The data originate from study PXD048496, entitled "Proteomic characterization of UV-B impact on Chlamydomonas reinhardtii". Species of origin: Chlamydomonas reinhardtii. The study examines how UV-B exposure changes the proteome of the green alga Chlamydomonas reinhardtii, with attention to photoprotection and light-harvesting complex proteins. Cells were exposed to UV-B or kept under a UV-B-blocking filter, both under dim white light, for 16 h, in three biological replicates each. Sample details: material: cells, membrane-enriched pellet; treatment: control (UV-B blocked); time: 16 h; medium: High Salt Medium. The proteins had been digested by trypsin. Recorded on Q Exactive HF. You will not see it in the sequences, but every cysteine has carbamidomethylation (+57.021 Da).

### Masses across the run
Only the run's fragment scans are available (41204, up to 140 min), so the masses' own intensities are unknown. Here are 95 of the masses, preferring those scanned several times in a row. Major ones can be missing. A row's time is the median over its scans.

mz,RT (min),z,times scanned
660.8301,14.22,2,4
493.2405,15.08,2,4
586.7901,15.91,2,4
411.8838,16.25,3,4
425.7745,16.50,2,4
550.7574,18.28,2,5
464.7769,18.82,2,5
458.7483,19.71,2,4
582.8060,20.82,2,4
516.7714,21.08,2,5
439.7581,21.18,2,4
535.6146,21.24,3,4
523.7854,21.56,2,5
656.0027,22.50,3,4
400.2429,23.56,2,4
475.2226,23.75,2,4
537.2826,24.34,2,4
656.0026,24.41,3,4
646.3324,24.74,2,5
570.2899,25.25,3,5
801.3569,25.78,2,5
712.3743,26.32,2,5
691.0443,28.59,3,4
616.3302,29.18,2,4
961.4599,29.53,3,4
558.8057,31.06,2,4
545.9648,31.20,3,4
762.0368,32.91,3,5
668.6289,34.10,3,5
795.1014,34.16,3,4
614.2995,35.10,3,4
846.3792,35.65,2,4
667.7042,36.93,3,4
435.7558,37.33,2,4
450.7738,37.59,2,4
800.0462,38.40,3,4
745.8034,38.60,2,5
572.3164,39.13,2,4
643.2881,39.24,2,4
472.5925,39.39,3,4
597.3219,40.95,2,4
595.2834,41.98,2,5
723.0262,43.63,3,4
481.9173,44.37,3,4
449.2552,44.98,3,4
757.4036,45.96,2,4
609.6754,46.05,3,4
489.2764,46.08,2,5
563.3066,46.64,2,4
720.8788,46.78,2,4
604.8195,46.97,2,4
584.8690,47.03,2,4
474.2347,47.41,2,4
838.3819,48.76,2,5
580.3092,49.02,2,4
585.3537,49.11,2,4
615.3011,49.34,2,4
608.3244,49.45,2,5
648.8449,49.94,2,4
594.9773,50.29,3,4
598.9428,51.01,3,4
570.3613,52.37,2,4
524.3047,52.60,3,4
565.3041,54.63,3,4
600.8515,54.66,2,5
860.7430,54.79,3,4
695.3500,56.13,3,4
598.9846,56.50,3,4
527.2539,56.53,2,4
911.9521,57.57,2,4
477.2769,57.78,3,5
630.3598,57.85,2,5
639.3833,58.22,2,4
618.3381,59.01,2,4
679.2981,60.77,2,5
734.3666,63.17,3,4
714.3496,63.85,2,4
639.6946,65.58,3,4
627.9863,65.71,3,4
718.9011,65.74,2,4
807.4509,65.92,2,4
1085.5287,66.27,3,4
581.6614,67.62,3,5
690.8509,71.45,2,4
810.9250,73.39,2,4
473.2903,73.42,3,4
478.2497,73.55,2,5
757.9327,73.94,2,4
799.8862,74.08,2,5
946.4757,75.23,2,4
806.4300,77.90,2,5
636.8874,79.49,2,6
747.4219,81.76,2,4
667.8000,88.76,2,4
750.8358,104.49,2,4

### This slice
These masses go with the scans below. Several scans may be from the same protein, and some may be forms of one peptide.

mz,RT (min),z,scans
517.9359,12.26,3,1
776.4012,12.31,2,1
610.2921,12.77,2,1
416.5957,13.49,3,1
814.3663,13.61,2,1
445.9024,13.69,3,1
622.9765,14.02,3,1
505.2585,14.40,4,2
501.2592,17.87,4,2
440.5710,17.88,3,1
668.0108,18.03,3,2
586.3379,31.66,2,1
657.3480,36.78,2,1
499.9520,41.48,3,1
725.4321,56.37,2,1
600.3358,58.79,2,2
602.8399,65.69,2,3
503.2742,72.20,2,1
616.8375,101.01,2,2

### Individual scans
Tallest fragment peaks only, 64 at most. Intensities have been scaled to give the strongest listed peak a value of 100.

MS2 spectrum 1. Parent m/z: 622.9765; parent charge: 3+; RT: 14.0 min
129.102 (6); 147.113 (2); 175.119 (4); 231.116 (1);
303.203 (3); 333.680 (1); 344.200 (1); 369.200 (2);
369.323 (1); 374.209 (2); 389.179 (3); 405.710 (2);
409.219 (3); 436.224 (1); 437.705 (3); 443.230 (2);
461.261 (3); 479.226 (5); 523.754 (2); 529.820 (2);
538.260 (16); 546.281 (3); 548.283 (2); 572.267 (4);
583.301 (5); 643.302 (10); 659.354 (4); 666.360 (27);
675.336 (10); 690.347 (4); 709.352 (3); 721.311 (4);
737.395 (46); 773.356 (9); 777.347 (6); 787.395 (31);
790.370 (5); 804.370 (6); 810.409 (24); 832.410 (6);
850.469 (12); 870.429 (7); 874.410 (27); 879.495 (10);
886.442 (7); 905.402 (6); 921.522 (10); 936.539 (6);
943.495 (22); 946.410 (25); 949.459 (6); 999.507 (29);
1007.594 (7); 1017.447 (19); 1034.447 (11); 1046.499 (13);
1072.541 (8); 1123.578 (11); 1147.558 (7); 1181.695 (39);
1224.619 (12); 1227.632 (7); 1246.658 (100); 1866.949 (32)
Interpretation: KGAADEATSDALAKEYAR
Reliability: very strong, 99%
Assignments: y1 = 175.119, y5++ = 333.680, y6++ = 369.200, y3 = 409.219, b5 = 443.230, y8++ = 461.261, y4 = 538.260, b6 = 572.267, b7 = 643.302, y5 = 666.360, y6 = 737.395, y7 = 850.469, y8 = 921.522, b10 = 946.410, b11 = 1017.447, y10 = 1123.578, y11 = 1224.619

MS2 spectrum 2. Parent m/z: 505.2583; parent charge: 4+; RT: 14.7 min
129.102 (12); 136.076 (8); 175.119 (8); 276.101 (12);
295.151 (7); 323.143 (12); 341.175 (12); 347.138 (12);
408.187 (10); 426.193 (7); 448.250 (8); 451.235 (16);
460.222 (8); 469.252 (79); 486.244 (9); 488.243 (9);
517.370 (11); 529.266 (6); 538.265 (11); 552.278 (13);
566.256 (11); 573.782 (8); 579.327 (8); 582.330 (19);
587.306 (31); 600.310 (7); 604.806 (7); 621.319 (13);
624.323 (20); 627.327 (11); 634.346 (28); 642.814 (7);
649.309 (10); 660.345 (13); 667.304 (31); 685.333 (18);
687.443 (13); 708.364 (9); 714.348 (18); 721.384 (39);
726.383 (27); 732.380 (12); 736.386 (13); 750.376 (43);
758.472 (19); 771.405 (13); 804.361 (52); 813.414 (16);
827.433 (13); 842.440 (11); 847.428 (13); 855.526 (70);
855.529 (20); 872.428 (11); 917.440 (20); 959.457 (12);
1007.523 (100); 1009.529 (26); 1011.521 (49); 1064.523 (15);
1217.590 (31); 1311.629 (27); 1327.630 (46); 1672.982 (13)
Interpretation: M[+15.9949]QAILEAHTPPSGSLGAGHK
Reliability: strong, 90%
Assignments: y1-H2O = 129.102, b2 = 276.101, GAGH internal = 323.143, b3 = 347.138, b4 = 460.222, y5 = 469.252, y6 = 582.330, y19+++ = 624.323, b6-NH3 = 685.333, y15-H2O++ = 714.348, y8 = 726.383, y9 = 813.414, y17-H2O++ = 827.433, y11 = 1007.523

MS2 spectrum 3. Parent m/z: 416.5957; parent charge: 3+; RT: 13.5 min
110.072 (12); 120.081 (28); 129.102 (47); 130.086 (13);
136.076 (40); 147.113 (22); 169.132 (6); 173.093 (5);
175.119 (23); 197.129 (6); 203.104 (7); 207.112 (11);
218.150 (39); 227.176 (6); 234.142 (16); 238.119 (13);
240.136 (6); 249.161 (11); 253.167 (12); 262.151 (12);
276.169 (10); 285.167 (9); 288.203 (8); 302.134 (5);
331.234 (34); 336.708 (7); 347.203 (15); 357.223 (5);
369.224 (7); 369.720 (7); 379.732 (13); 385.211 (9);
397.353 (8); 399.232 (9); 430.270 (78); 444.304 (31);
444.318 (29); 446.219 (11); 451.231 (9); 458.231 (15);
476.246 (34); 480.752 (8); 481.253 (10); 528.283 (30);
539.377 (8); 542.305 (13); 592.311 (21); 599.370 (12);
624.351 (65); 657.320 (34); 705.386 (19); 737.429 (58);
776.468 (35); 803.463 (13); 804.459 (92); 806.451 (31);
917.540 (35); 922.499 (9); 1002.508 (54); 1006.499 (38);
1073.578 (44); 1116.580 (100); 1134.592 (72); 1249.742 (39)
Interpretation: FKKVDSVIIAK
Reliability: very strong, 99%
Assignments: imm F = 120.081, y1-H2O = 129.102, y1-NH3 = 130.086, y1 = 147.113, y2 = 218.150, b2 = 276.169, VDS internal = 302.134, y3 = 331.234, y4 = 444.318, b6 = 705.386, a7 = 776.468, b7 = 804.459, b8 = 917.540

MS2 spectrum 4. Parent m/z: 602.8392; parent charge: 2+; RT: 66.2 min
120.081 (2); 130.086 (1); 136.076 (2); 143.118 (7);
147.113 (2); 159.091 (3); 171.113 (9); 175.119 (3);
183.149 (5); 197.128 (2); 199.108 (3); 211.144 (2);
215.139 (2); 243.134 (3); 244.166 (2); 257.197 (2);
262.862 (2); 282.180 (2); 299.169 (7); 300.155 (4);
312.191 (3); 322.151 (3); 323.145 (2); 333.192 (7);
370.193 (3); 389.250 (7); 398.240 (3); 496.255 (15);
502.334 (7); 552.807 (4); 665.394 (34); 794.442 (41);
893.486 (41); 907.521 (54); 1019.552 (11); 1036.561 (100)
Interpretation: TPLANLVYWK
Reliability: very strong, 99%
Assignments: y1-NH3 = 130.086, imm Y = 136.076, y1 = 147.113, imm W = 159.091, a2 = 171.113, b2 = 199.108, PLA internal = 282.180, LAN internal = 299.169, b3 = 312.191, y2 = 333.192, ANLV internal = 398.240, y3 = 496.255, y7 = 893.486

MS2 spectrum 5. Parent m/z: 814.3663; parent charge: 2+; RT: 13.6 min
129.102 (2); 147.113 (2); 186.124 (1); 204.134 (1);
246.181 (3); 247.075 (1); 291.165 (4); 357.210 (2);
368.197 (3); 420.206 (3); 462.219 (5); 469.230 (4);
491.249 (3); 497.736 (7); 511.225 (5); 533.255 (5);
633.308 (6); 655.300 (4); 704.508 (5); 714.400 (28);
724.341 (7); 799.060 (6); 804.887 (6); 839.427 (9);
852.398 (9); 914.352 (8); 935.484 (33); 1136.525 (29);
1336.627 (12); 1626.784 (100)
Interpretation: MDGTENEHPEIEVK
Reliability: strong, 90%
Assignments: y1-H2O = 129.102, y1 = 147.113, y2 = 246.181, b2 = 247.075, y3-H2O = 357.210, y6 = 714.400

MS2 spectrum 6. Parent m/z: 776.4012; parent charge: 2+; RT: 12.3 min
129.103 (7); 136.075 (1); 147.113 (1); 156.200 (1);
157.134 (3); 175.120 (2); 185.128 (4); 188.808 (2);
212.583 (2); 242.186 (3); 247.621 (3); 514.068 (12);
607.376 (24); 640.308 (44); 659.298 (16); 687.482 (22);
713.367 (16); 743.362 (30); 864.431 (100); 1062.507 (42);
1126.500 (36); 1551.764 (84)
Interpretation: ALLKM[+15.9949]DPTTSETTK
Reliability: strong, 90%
Assignments: y1-H2O = 129.103, y1 = 147.113, a2 = 157.134, b2 = 185.128, y8 = 864.431, y10 = 1126.500

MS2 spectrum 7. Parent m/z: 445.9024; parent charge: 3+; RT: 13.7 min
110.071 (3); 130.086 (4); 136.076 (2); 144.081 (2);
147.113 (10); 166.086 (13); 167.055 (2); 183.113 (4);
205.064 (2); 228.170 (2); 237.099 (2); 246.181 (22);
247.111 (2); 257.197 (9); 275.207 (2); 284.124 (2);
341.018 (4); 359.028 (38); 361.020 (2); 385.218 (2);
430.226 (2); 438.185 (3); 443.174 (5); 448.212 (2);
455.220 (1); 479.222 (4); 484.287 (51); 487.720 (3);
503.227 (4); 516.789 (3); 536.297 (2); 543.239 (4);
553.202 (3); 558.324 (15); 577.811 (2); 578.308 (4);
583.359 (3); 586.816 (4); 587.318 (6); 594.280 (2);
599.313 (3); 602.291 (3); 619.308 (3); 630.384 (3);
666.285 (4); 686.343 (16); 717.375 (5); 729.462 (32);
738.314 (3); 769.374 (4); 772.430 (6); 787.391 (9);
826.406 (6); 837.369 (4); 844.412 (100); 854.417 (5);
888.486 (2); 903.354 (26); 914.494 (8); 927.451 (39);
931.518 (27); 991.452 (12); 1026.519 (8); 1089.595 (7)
Interpretation: VM[+15.9949]GTSDVRLDVK
Reliability: very strong, 99%
Assignments: y1-NH3 = 130.086, y1 = 147.113, b2-CH4SO = 183.113, y2-H2O = 228.170, y2 = 246.181, b2 = 247.111, RLD internal = 385.218, DVRL internal = 484.287, y9++ = 516.789, y10-H2O++ = 536.297, b6-CH4SO = 543.239, y6 = 729.462, y8-NH3 = 914.494, y8 = 931.518, b10-CH4SO = 1026.519, y10 = 1089.595

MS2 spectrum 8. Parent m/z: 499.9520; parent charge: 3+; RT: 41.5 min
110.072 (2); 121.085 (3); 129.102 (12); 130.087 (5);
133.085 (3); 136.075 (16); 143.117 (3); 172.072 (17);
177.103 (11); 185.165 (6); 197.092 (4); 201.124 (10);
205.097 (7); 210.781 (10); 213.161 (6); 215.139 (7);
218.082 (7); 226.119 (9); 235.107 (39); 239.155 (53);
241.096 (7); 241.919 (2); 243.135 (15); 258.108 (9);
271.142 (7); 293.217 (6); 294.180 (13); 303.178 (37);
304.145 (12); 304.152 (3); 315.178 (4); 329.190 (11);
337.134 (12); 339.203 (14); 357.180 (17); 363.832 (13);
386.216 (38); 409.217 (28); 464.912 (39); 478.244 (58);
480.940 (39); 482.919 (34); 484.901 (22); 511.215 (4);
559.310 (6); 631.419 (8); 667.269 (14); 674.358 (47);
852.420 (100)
Interpretation: GNVLEVLVQKDQR
Reliability: strong, 85%
Assignments: b2 = 172.072, b3 = 271.142, y2 = 303.178, y12+++ = 480.940, y5 = 674.358

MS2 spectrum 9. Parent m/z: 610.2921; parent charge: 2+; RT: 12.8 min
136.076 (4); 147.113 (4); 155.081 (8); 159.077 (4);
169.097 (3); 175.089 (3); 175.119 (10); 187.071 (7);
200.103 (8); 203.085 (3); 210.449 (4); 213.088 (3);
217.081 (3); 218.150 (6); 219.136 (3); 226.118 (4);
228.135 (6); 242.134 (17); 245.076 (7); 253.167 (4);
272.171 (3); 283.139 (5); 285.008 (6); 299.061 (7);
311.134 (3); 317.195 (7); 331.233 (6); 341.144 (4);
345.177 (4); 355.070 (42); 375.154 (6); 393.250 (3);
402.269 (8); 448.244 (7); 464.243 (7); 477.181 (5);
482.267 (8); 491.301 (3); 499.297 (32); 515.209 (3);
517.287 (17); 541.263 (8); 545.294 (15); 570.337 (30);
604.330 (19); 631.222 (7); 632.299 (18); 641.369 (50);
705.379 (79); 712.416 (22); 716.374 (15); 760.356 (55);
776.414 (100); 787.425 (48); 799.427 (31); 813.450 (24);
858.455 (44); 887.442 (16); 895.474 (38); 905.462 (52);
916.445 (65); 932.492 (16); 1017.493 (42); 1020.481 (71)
Interpretation: GAADEATSDALAK
Reliability: very strong, 99%
Assignments: y1 = 147.113, b3 = 200.103, y2 = 218.150, y3 = 331.233, ATSD internal = 375.154, y4 = 402.269, b6 = 515.209, y6 = 604.330, y7 = 705.379, y8 = 776.414, y9-H2O = 887.442, y9 = 905.462, y10 = 1020.481

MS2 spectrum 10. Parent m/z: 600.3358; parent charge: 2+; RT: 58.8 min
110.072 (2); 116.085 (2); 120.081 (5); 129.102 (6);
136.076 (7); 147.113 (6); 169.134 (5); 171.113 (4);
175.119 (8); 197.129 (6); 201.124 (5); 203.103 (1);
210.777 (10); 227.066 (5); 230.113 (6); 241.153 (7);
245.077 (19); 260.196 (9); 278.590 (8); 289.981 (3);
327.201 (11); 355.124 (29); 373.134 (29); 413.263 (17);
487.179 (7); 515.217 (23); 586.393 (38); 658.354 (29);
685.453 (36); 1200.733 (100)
Interpretation: [+27.9949]-SEQAAVLAAAIK
Reliability: strong, 85%
Assignments: y1-H2O = 129.102, y1 = 147.113, AV internal = 171.113, b2-H2O = 227.066, b2 = 245.077, y2 = 260.196, LAAA internal = 327.201, b3-H2O = 355.124, b3 = 373.134, b5 = 515.217, y6 = 586.393, y7 = 685.453

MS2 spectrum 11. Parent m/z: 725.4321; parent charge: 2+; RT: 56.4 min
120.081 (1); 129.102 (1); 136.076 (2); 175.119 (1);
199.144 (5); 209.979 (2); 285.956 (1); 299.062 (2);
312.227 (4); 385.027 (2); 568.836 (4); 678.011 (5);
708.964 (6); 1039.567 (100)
Interpretation: VVLVPGPAQPFAVR
Reliability: strong, 90%
Assignments: imm F = 120.081, y1 = 175.119, b2 = 199.144, b3 = 312.227, y10 = 1039.567

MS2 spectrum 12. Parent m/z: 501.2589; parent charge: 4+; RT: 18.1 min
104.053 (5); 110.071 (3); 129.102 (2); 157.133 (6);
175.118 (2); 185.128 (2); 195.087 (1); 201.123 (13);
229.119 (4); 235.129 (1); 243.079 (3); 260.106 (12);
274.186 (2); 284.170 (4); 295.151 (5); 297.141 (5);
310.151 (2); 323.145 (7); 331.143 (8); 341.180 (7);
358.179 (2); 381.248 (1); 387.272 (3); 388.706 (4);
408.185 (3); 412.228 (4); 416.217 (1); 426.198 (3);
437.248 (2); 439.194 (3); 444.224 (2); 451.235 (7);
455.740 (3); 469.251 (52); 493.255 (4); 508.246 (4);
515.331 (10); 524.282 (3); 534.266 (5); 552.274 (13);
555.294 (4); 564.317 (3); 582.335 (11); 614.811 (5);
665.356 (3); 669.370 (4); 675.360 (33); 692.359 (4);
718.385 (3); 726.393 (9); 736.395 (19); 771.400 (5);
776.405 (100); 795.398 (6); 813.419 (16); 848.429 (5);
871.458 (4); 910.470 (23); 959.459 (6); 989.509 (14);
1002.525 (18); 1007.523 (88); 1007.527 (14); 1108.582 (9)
Compared with scan 2, this peptide measures about 16.00 Da lighter. Shared peaks include scan 2's y5, y6, y8, y9 and y11. Moved by the same mass: that scan's b2 to 260.106, b3 to 331.143, b4 to 444.224.
Interpretation: MQAILEAHTPPSGSLGAGHK
Reliability: very strong, 99%
Assignments: imm M = 104.053, imm H = 110.071, y1-H2O = 129.102, y5++ = 235.129, b2-NH3 = 243.079, b2 = 260.106, y2 = 284.170, AHT internal = 310.151, GAGH internal = 323.145, b3 = 331.143, y4 = 412.228, PPSGS internal = 426.198, EAHT internal = 439.194, b4 = 444.224, y10++ = 455.740, y5 = 469.251, y6 = 582.335, y13-NH3++ = 614.811, y7 = 669.370, y8 = 726.393, y9 = 813.419, y10 = 910.470, y11-H2O = 989.509, y11 = 1007.527, y12 = 1108.582

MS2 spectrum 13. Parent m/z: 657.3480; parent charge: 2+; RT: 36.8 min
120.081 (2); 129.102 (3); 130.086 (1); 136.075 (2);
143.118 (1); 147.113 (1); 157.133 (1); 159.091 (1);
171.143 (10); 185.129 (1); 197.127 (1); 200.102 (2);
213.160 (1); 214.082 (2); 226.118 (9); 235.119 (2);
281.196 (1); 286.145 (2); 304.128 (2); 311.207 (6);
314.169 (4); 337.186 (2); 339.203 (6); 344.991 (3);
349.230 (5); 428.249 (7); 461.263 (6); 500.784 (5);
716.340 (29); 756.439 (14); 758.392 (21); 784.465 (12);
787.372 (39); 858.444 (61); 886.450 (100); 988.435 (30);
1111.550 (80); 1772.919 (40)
Interpretation: MRAEIDAVPAGIA
Reliability: strong, 90%
Assignments: y2-H2O = 185.129, VP internal = 197.127, PAG internal = 226.118, AEI internal = 314.169, AVPA internal = 339.203, y5 = 428.249, b6 = 716.340, b7 = 787.372, a8 = 858.444, b8 = 886.450, b11 = 1111.550

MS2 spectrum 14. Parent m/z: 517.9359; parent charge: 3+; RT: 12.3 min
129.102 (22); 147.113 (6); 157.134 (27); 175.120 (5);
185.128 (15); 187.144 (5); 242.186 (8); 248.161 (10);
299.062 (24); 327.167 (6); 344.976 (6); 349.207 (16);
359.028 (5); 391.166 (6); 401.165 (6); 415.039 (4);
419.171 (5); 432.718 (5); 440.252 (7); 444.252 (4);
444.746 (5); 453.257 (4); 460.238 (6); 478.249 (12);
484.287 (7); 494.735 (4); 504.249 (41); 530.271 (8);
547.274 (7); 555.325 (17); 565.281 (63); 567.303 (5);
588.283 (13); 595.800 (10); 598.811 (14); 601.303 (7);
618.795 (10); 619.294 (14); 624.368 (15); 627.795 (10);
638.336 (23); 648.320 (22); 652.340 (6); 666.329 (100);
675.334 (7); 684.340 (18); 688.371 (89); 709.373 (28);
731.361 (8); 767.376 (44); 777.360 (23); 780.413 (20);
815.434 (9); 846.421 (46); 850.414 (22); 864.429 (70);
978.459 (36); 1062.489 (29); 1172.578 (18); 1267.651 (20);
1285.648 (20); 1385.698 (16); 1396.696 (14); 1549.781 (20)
Same neutral mass as scan 6, at another charge and at about the same time. Shared peaks include scan 6's b2, y1 and y8.
Interpretation: ALLKM[+15.9949]DPTTSETTK
Reliability: very strong, 99%
Assignments: y1-H2O = 129.102, y1 = 147.113, a2 = 157.134, b2 = 185.128, LK internal = 242.186, y2 = 248.161, y3 = 349.207, KM[+15.9949]D internal = 391.166, y8++ = 432.718, y4-H2O = 460.238, y4 = 478.249, LKM[+15.9949]D internal = 504.249, y5-H2O = 547.274, y5 = 565.281, y11-CH4SO++ = 595.800, y11-H2O++ = 618.795, y11-H2O++ isotope = 619.294, b6-CH4SO = 624.368, y11++ = 627.795, y6-H2O = 648.320, y12-CH4SO++ = 652.340, y6 = 666.329, y12-H2O++ = 675.334, y12++ = 684.340, b6 = 688.371, y7 = 767.376, y8-H2O = 846.421, y8 = 864.429, y10-CH4SO = 1062.489

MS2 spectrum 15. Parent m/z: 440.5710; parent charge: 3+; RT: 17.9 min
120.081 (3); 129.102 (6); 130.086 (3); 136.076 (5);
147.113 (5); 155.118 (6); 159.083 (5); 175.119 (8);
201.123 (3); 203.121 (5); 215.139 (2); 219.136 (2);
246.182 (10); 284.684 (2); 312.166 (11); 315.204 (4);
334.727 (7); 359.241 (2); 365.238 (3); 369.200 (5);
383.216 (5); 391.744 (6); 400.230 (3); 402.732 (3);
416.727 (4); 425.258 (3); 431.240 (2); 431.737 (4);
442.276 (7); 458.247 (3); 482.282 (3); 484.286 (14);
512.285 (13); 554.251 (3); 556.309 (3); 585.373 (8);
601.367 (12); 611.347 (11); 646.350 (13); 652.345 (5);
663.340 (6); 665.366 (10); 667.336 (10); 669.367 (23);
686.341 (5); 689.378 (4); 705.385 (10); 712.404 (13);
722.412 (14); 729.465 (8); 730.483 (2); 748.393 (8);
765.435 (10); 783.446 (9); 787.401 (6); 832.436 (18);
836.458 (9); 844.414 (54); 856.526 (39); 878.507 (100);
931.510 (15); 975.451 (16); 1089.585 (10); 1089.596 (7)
Relative to scan 7, this peptide measures about 15.99 Da lighter. Recurring here: scan 7's y1, y2, y6, y8 and y10.
Interpretation: VMGTSDVRLDVK
Reliability: strong, 90%
Assignments: y1-H2O = 129.102, y1-NH3 = 130.086, y1 = 147.113, a2 = 203.121, y2 = 246.182, y6++ = 365.238, y6 = 729.465, y8 = 931.510, y10 = 1089.585

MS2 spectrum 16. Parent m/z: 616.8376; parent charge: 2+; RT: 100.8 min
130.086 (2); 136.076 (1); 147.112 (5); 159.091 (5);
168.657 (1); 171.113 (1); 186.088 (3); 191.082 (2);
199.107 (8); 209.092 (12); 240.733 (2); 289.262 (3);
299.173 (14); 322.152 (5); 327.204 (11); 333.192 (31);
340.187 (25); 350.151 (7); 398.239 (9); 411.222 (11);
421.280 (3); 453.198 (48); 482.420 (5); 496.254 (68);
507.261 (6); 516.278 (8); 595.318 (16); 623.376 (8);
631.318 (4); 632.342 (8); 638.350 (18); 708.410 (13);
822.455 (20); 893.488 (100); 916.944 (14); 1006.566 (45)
Against scan 4, this peptide measures about 28.00 Da heavier. The peaks in common include scan 4's y1, y2, y3 and y7. Moved by the same mass: that scan's b3 to 340.187.
Interpretation: [+27.9949]-TPLANLVYWK
Reliability: strong, 90%
Assignments: y1-NH3 = 130.086, imm Y = 136.076, y1 = 147.112, imm W = 159.091, AN internal = 186.088, a2 = 199.107, b2-H2O = 209.092, LAN internal = 299.173, YW-CO internal = 322.152, NLV internal = 327.204, y2 = 333.192, b3 = 340.187, YW internal = 350.151, ANLV internal = 398.239, b4 = 411.222, y3 = 496.254, b5-H2O = 507.261, y4 = 595.318, b6 = 638.350, y5 = 708.410, y6 = 822.455, y7 = 893.488, y8 = 1006.566

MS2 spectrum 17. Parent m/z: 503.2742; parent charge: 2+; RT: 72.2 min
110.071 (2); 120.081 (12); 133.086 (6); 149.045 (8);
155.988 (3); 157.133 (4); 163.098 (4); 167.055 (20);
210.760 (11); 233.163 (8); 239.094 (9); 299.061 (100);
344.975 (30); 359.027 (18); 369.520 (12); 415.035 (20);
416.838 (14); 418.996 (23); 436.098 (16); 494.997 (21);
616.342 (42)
Interpretation: no confident match

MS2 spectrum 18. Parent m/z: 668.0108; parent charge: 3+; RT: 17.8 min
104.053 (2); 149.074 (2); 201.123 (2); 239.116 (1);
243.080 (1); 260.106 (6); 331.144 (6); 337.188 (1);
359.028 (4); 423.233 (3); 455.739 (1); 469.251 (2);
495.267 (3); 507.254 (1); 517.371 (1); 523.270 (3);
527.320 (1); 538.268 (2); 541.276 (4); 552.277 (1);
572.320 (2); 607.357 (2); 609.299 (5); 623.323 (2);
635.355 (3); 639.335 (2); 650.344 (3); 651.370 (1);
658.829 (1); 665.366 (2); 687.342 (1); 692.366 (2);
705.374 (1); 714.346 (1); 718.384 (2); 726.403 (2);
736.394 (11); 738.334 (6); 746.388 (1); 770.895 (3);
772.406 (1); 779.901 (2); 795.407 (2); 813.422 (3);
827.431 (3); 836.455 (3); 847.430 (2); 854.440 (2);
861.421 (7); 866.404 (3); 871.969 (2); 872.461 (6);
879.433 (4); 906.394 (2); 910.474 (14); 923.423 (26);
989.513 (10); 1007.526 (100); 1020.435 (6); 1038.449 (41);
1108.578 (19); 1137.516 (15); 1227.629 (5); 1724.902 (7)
Same neutral mass as scan 12, in a different charge state and at about the same time. The peaks in common include that scan's b2, b3, y5, y9, y10, y10++, y11 and y12.
Interpretation: MQAILEAHTPPSGSLGAGHK
Reliability: very strong, 99%
Assignments: imm M = 104.053, SL internal = 201.123, HT internal = 239.116, b2-NH3 = 243.080, b2 = 260.106, b3 = 331.144, y10++ = 455.739, y5 = 469.251, y11-H2O++ = 495.267, b10-NH3++ = 538.268, y13++ = 623.323, y14++ = 658.829, y15-H2O++ = 714.346, y16-H2O++ = 770.895, y16++ = 779.901, y9-H2O = 795.407, y9 = 813.422, y17-H2O++ = 827.431, y17++ = 836.455, y18++ = 871.969, y10 = 910.474, y11-H2O = 989.513, y11 = 1007.526, y12 = 1108.578, y13-H2O = 1227.629, y18-H2O = 1724.902

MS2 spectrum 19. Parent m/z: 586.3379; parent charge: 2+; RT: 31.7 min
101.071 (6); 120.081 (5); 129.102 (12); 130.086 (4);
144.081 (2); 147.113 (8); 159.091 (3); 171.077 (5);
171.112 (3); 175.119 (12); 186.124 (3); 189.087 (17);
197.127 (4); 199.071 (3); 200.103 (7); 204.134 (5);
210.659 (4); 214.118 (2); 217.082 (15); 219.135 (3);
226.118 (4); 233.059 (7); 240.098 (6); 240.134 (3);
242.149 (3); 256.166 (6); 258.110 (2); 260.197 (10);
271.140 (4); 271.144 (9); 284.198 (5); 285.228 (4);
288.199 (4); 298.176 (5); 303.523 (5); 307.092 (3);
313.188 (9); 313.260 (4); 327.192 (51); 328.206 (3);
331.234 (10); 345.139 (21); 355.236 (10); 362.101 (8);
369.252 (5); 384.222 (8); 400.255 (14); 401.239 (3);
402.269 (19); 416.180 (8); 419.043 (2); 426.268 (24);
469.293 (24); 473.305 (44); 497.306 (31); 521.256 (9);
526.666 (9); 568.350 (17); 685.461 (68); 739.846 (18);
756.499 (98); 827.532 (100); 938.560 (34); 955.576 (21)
Against scan 10, the neutral mass is about 28.00 Da lighter. Recurring here: that scan's y1, y2 and y7. Shifted by that mass: that scan's b2 to 217.082, b3 to 345.139.
Interpretation: SEQAAVLAAAIK
Reliability: very strong, 99%
Assignments: imm Q = 101.071, y1-H2O = 129.102, y1-NH3 = 130.086, y1 = 147.113, AV internal = 171.112, a2 = 189.087, b2-H2O = 199.071, QA internal = 200.103, AAA internal = 214.118, b2 = 217.082, EQ-H2O internal = 240.098, AAV internal = 242.149, LAA internal = 256.166, EQ internal = 258.110, y2 = 260.197, QAA internal = 271.140, AVL internal = 284.198, y3 = 331.234, b3 = 345.139, AAVL internal = 355.236, y4 = 402.269, b4 = 416.180, y5 = 473.305, y7 = 685.461, y8 = 756.499, y9 = 827.532, y10-NH3 = 938.560

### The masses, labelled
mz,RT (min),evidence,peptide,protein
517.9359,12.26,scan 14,ALLKM[+15.9949]DPTTSETTK,F-ATPase gamma subunit (A0A2K3CWG2)
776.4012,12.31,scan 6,ALLKM[+15.9949]DPTTSETTK,F-ATPase gamma subunit (A0A2K3CWG2)
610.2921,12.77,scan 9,GAADEATSDALAK,Uncharacterized protein (A8HTX7)
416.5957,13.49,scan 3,FKKVDSVIIAK,PDI
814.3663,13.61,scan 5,MDGTENEHPEIEVK,PDI
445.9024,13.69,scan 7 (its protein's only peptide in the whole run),VM[+15.9949]GTSDVRLDVK,RPL31 (rests on one peptide)
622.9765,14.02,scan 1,KGAADEATSDALAKEYAR,Uncharacterized protein (A8HTX7)
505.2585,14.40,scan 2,M[+15.9949]QAILEAHTPPSGSLGAGHK,psaB
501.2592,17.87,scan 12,MQAILEAHTPPSGSLGAGHK,psaB
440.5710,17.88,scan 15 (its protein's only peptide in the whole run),VMGTSDVRLDVK,RPL31 (rests on one peptide)
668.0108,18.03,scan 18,MQAILEAHTPPSGSLGAGHK,psaB
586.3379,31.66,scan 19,SEQAAVLAAAIK,Uncharacterized protein (A8HTX7)
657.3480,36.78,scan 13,MRAEIDAVPAGIA,Clp ATPase C-terminal domain-containing protein (A0A2K3E4J3)
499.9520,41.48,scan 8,GNVLEVLVQKDQR,Uncharacterized protein (A0A2K3DFI2)
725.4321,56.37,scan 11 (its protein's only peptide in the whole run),VVLVPGPAQPFAVR,Tr-type G domain-containing protein (A0A2K3CZ89) (rests on one peptide)
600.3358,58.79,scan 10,[+27.9949]-SEQAAVLAAAIK,Uncharacterized protein (A8HTX7)
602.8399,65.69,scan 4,TPLANLVYWK,psaB
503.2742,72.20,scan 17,unknown,-
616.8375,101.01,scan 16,[+27.9949]-TPLANLVYWK,psaB

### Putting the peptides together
- Scans 1, 9, 10 and 19: 3 peptides of Uncharacterized protein (CHLRE_13g581600v5, A8HTX7). These scans cover residues 219-236 and 274-285 of its 325 residues.
- Scans 2, 4, 12, 16 and 18: 2 peptides of Photosystem I P700 chlorophyll a apoprotein A2 (psaB, P09144). These scans cover residues 302-321 and 686-695 of its 735 residues.
- Scans 3 and 5: 2 peptides of Protein disulfide-isomerase (PDI, O48949). These scans cover residues 440-464 of its 532 residues.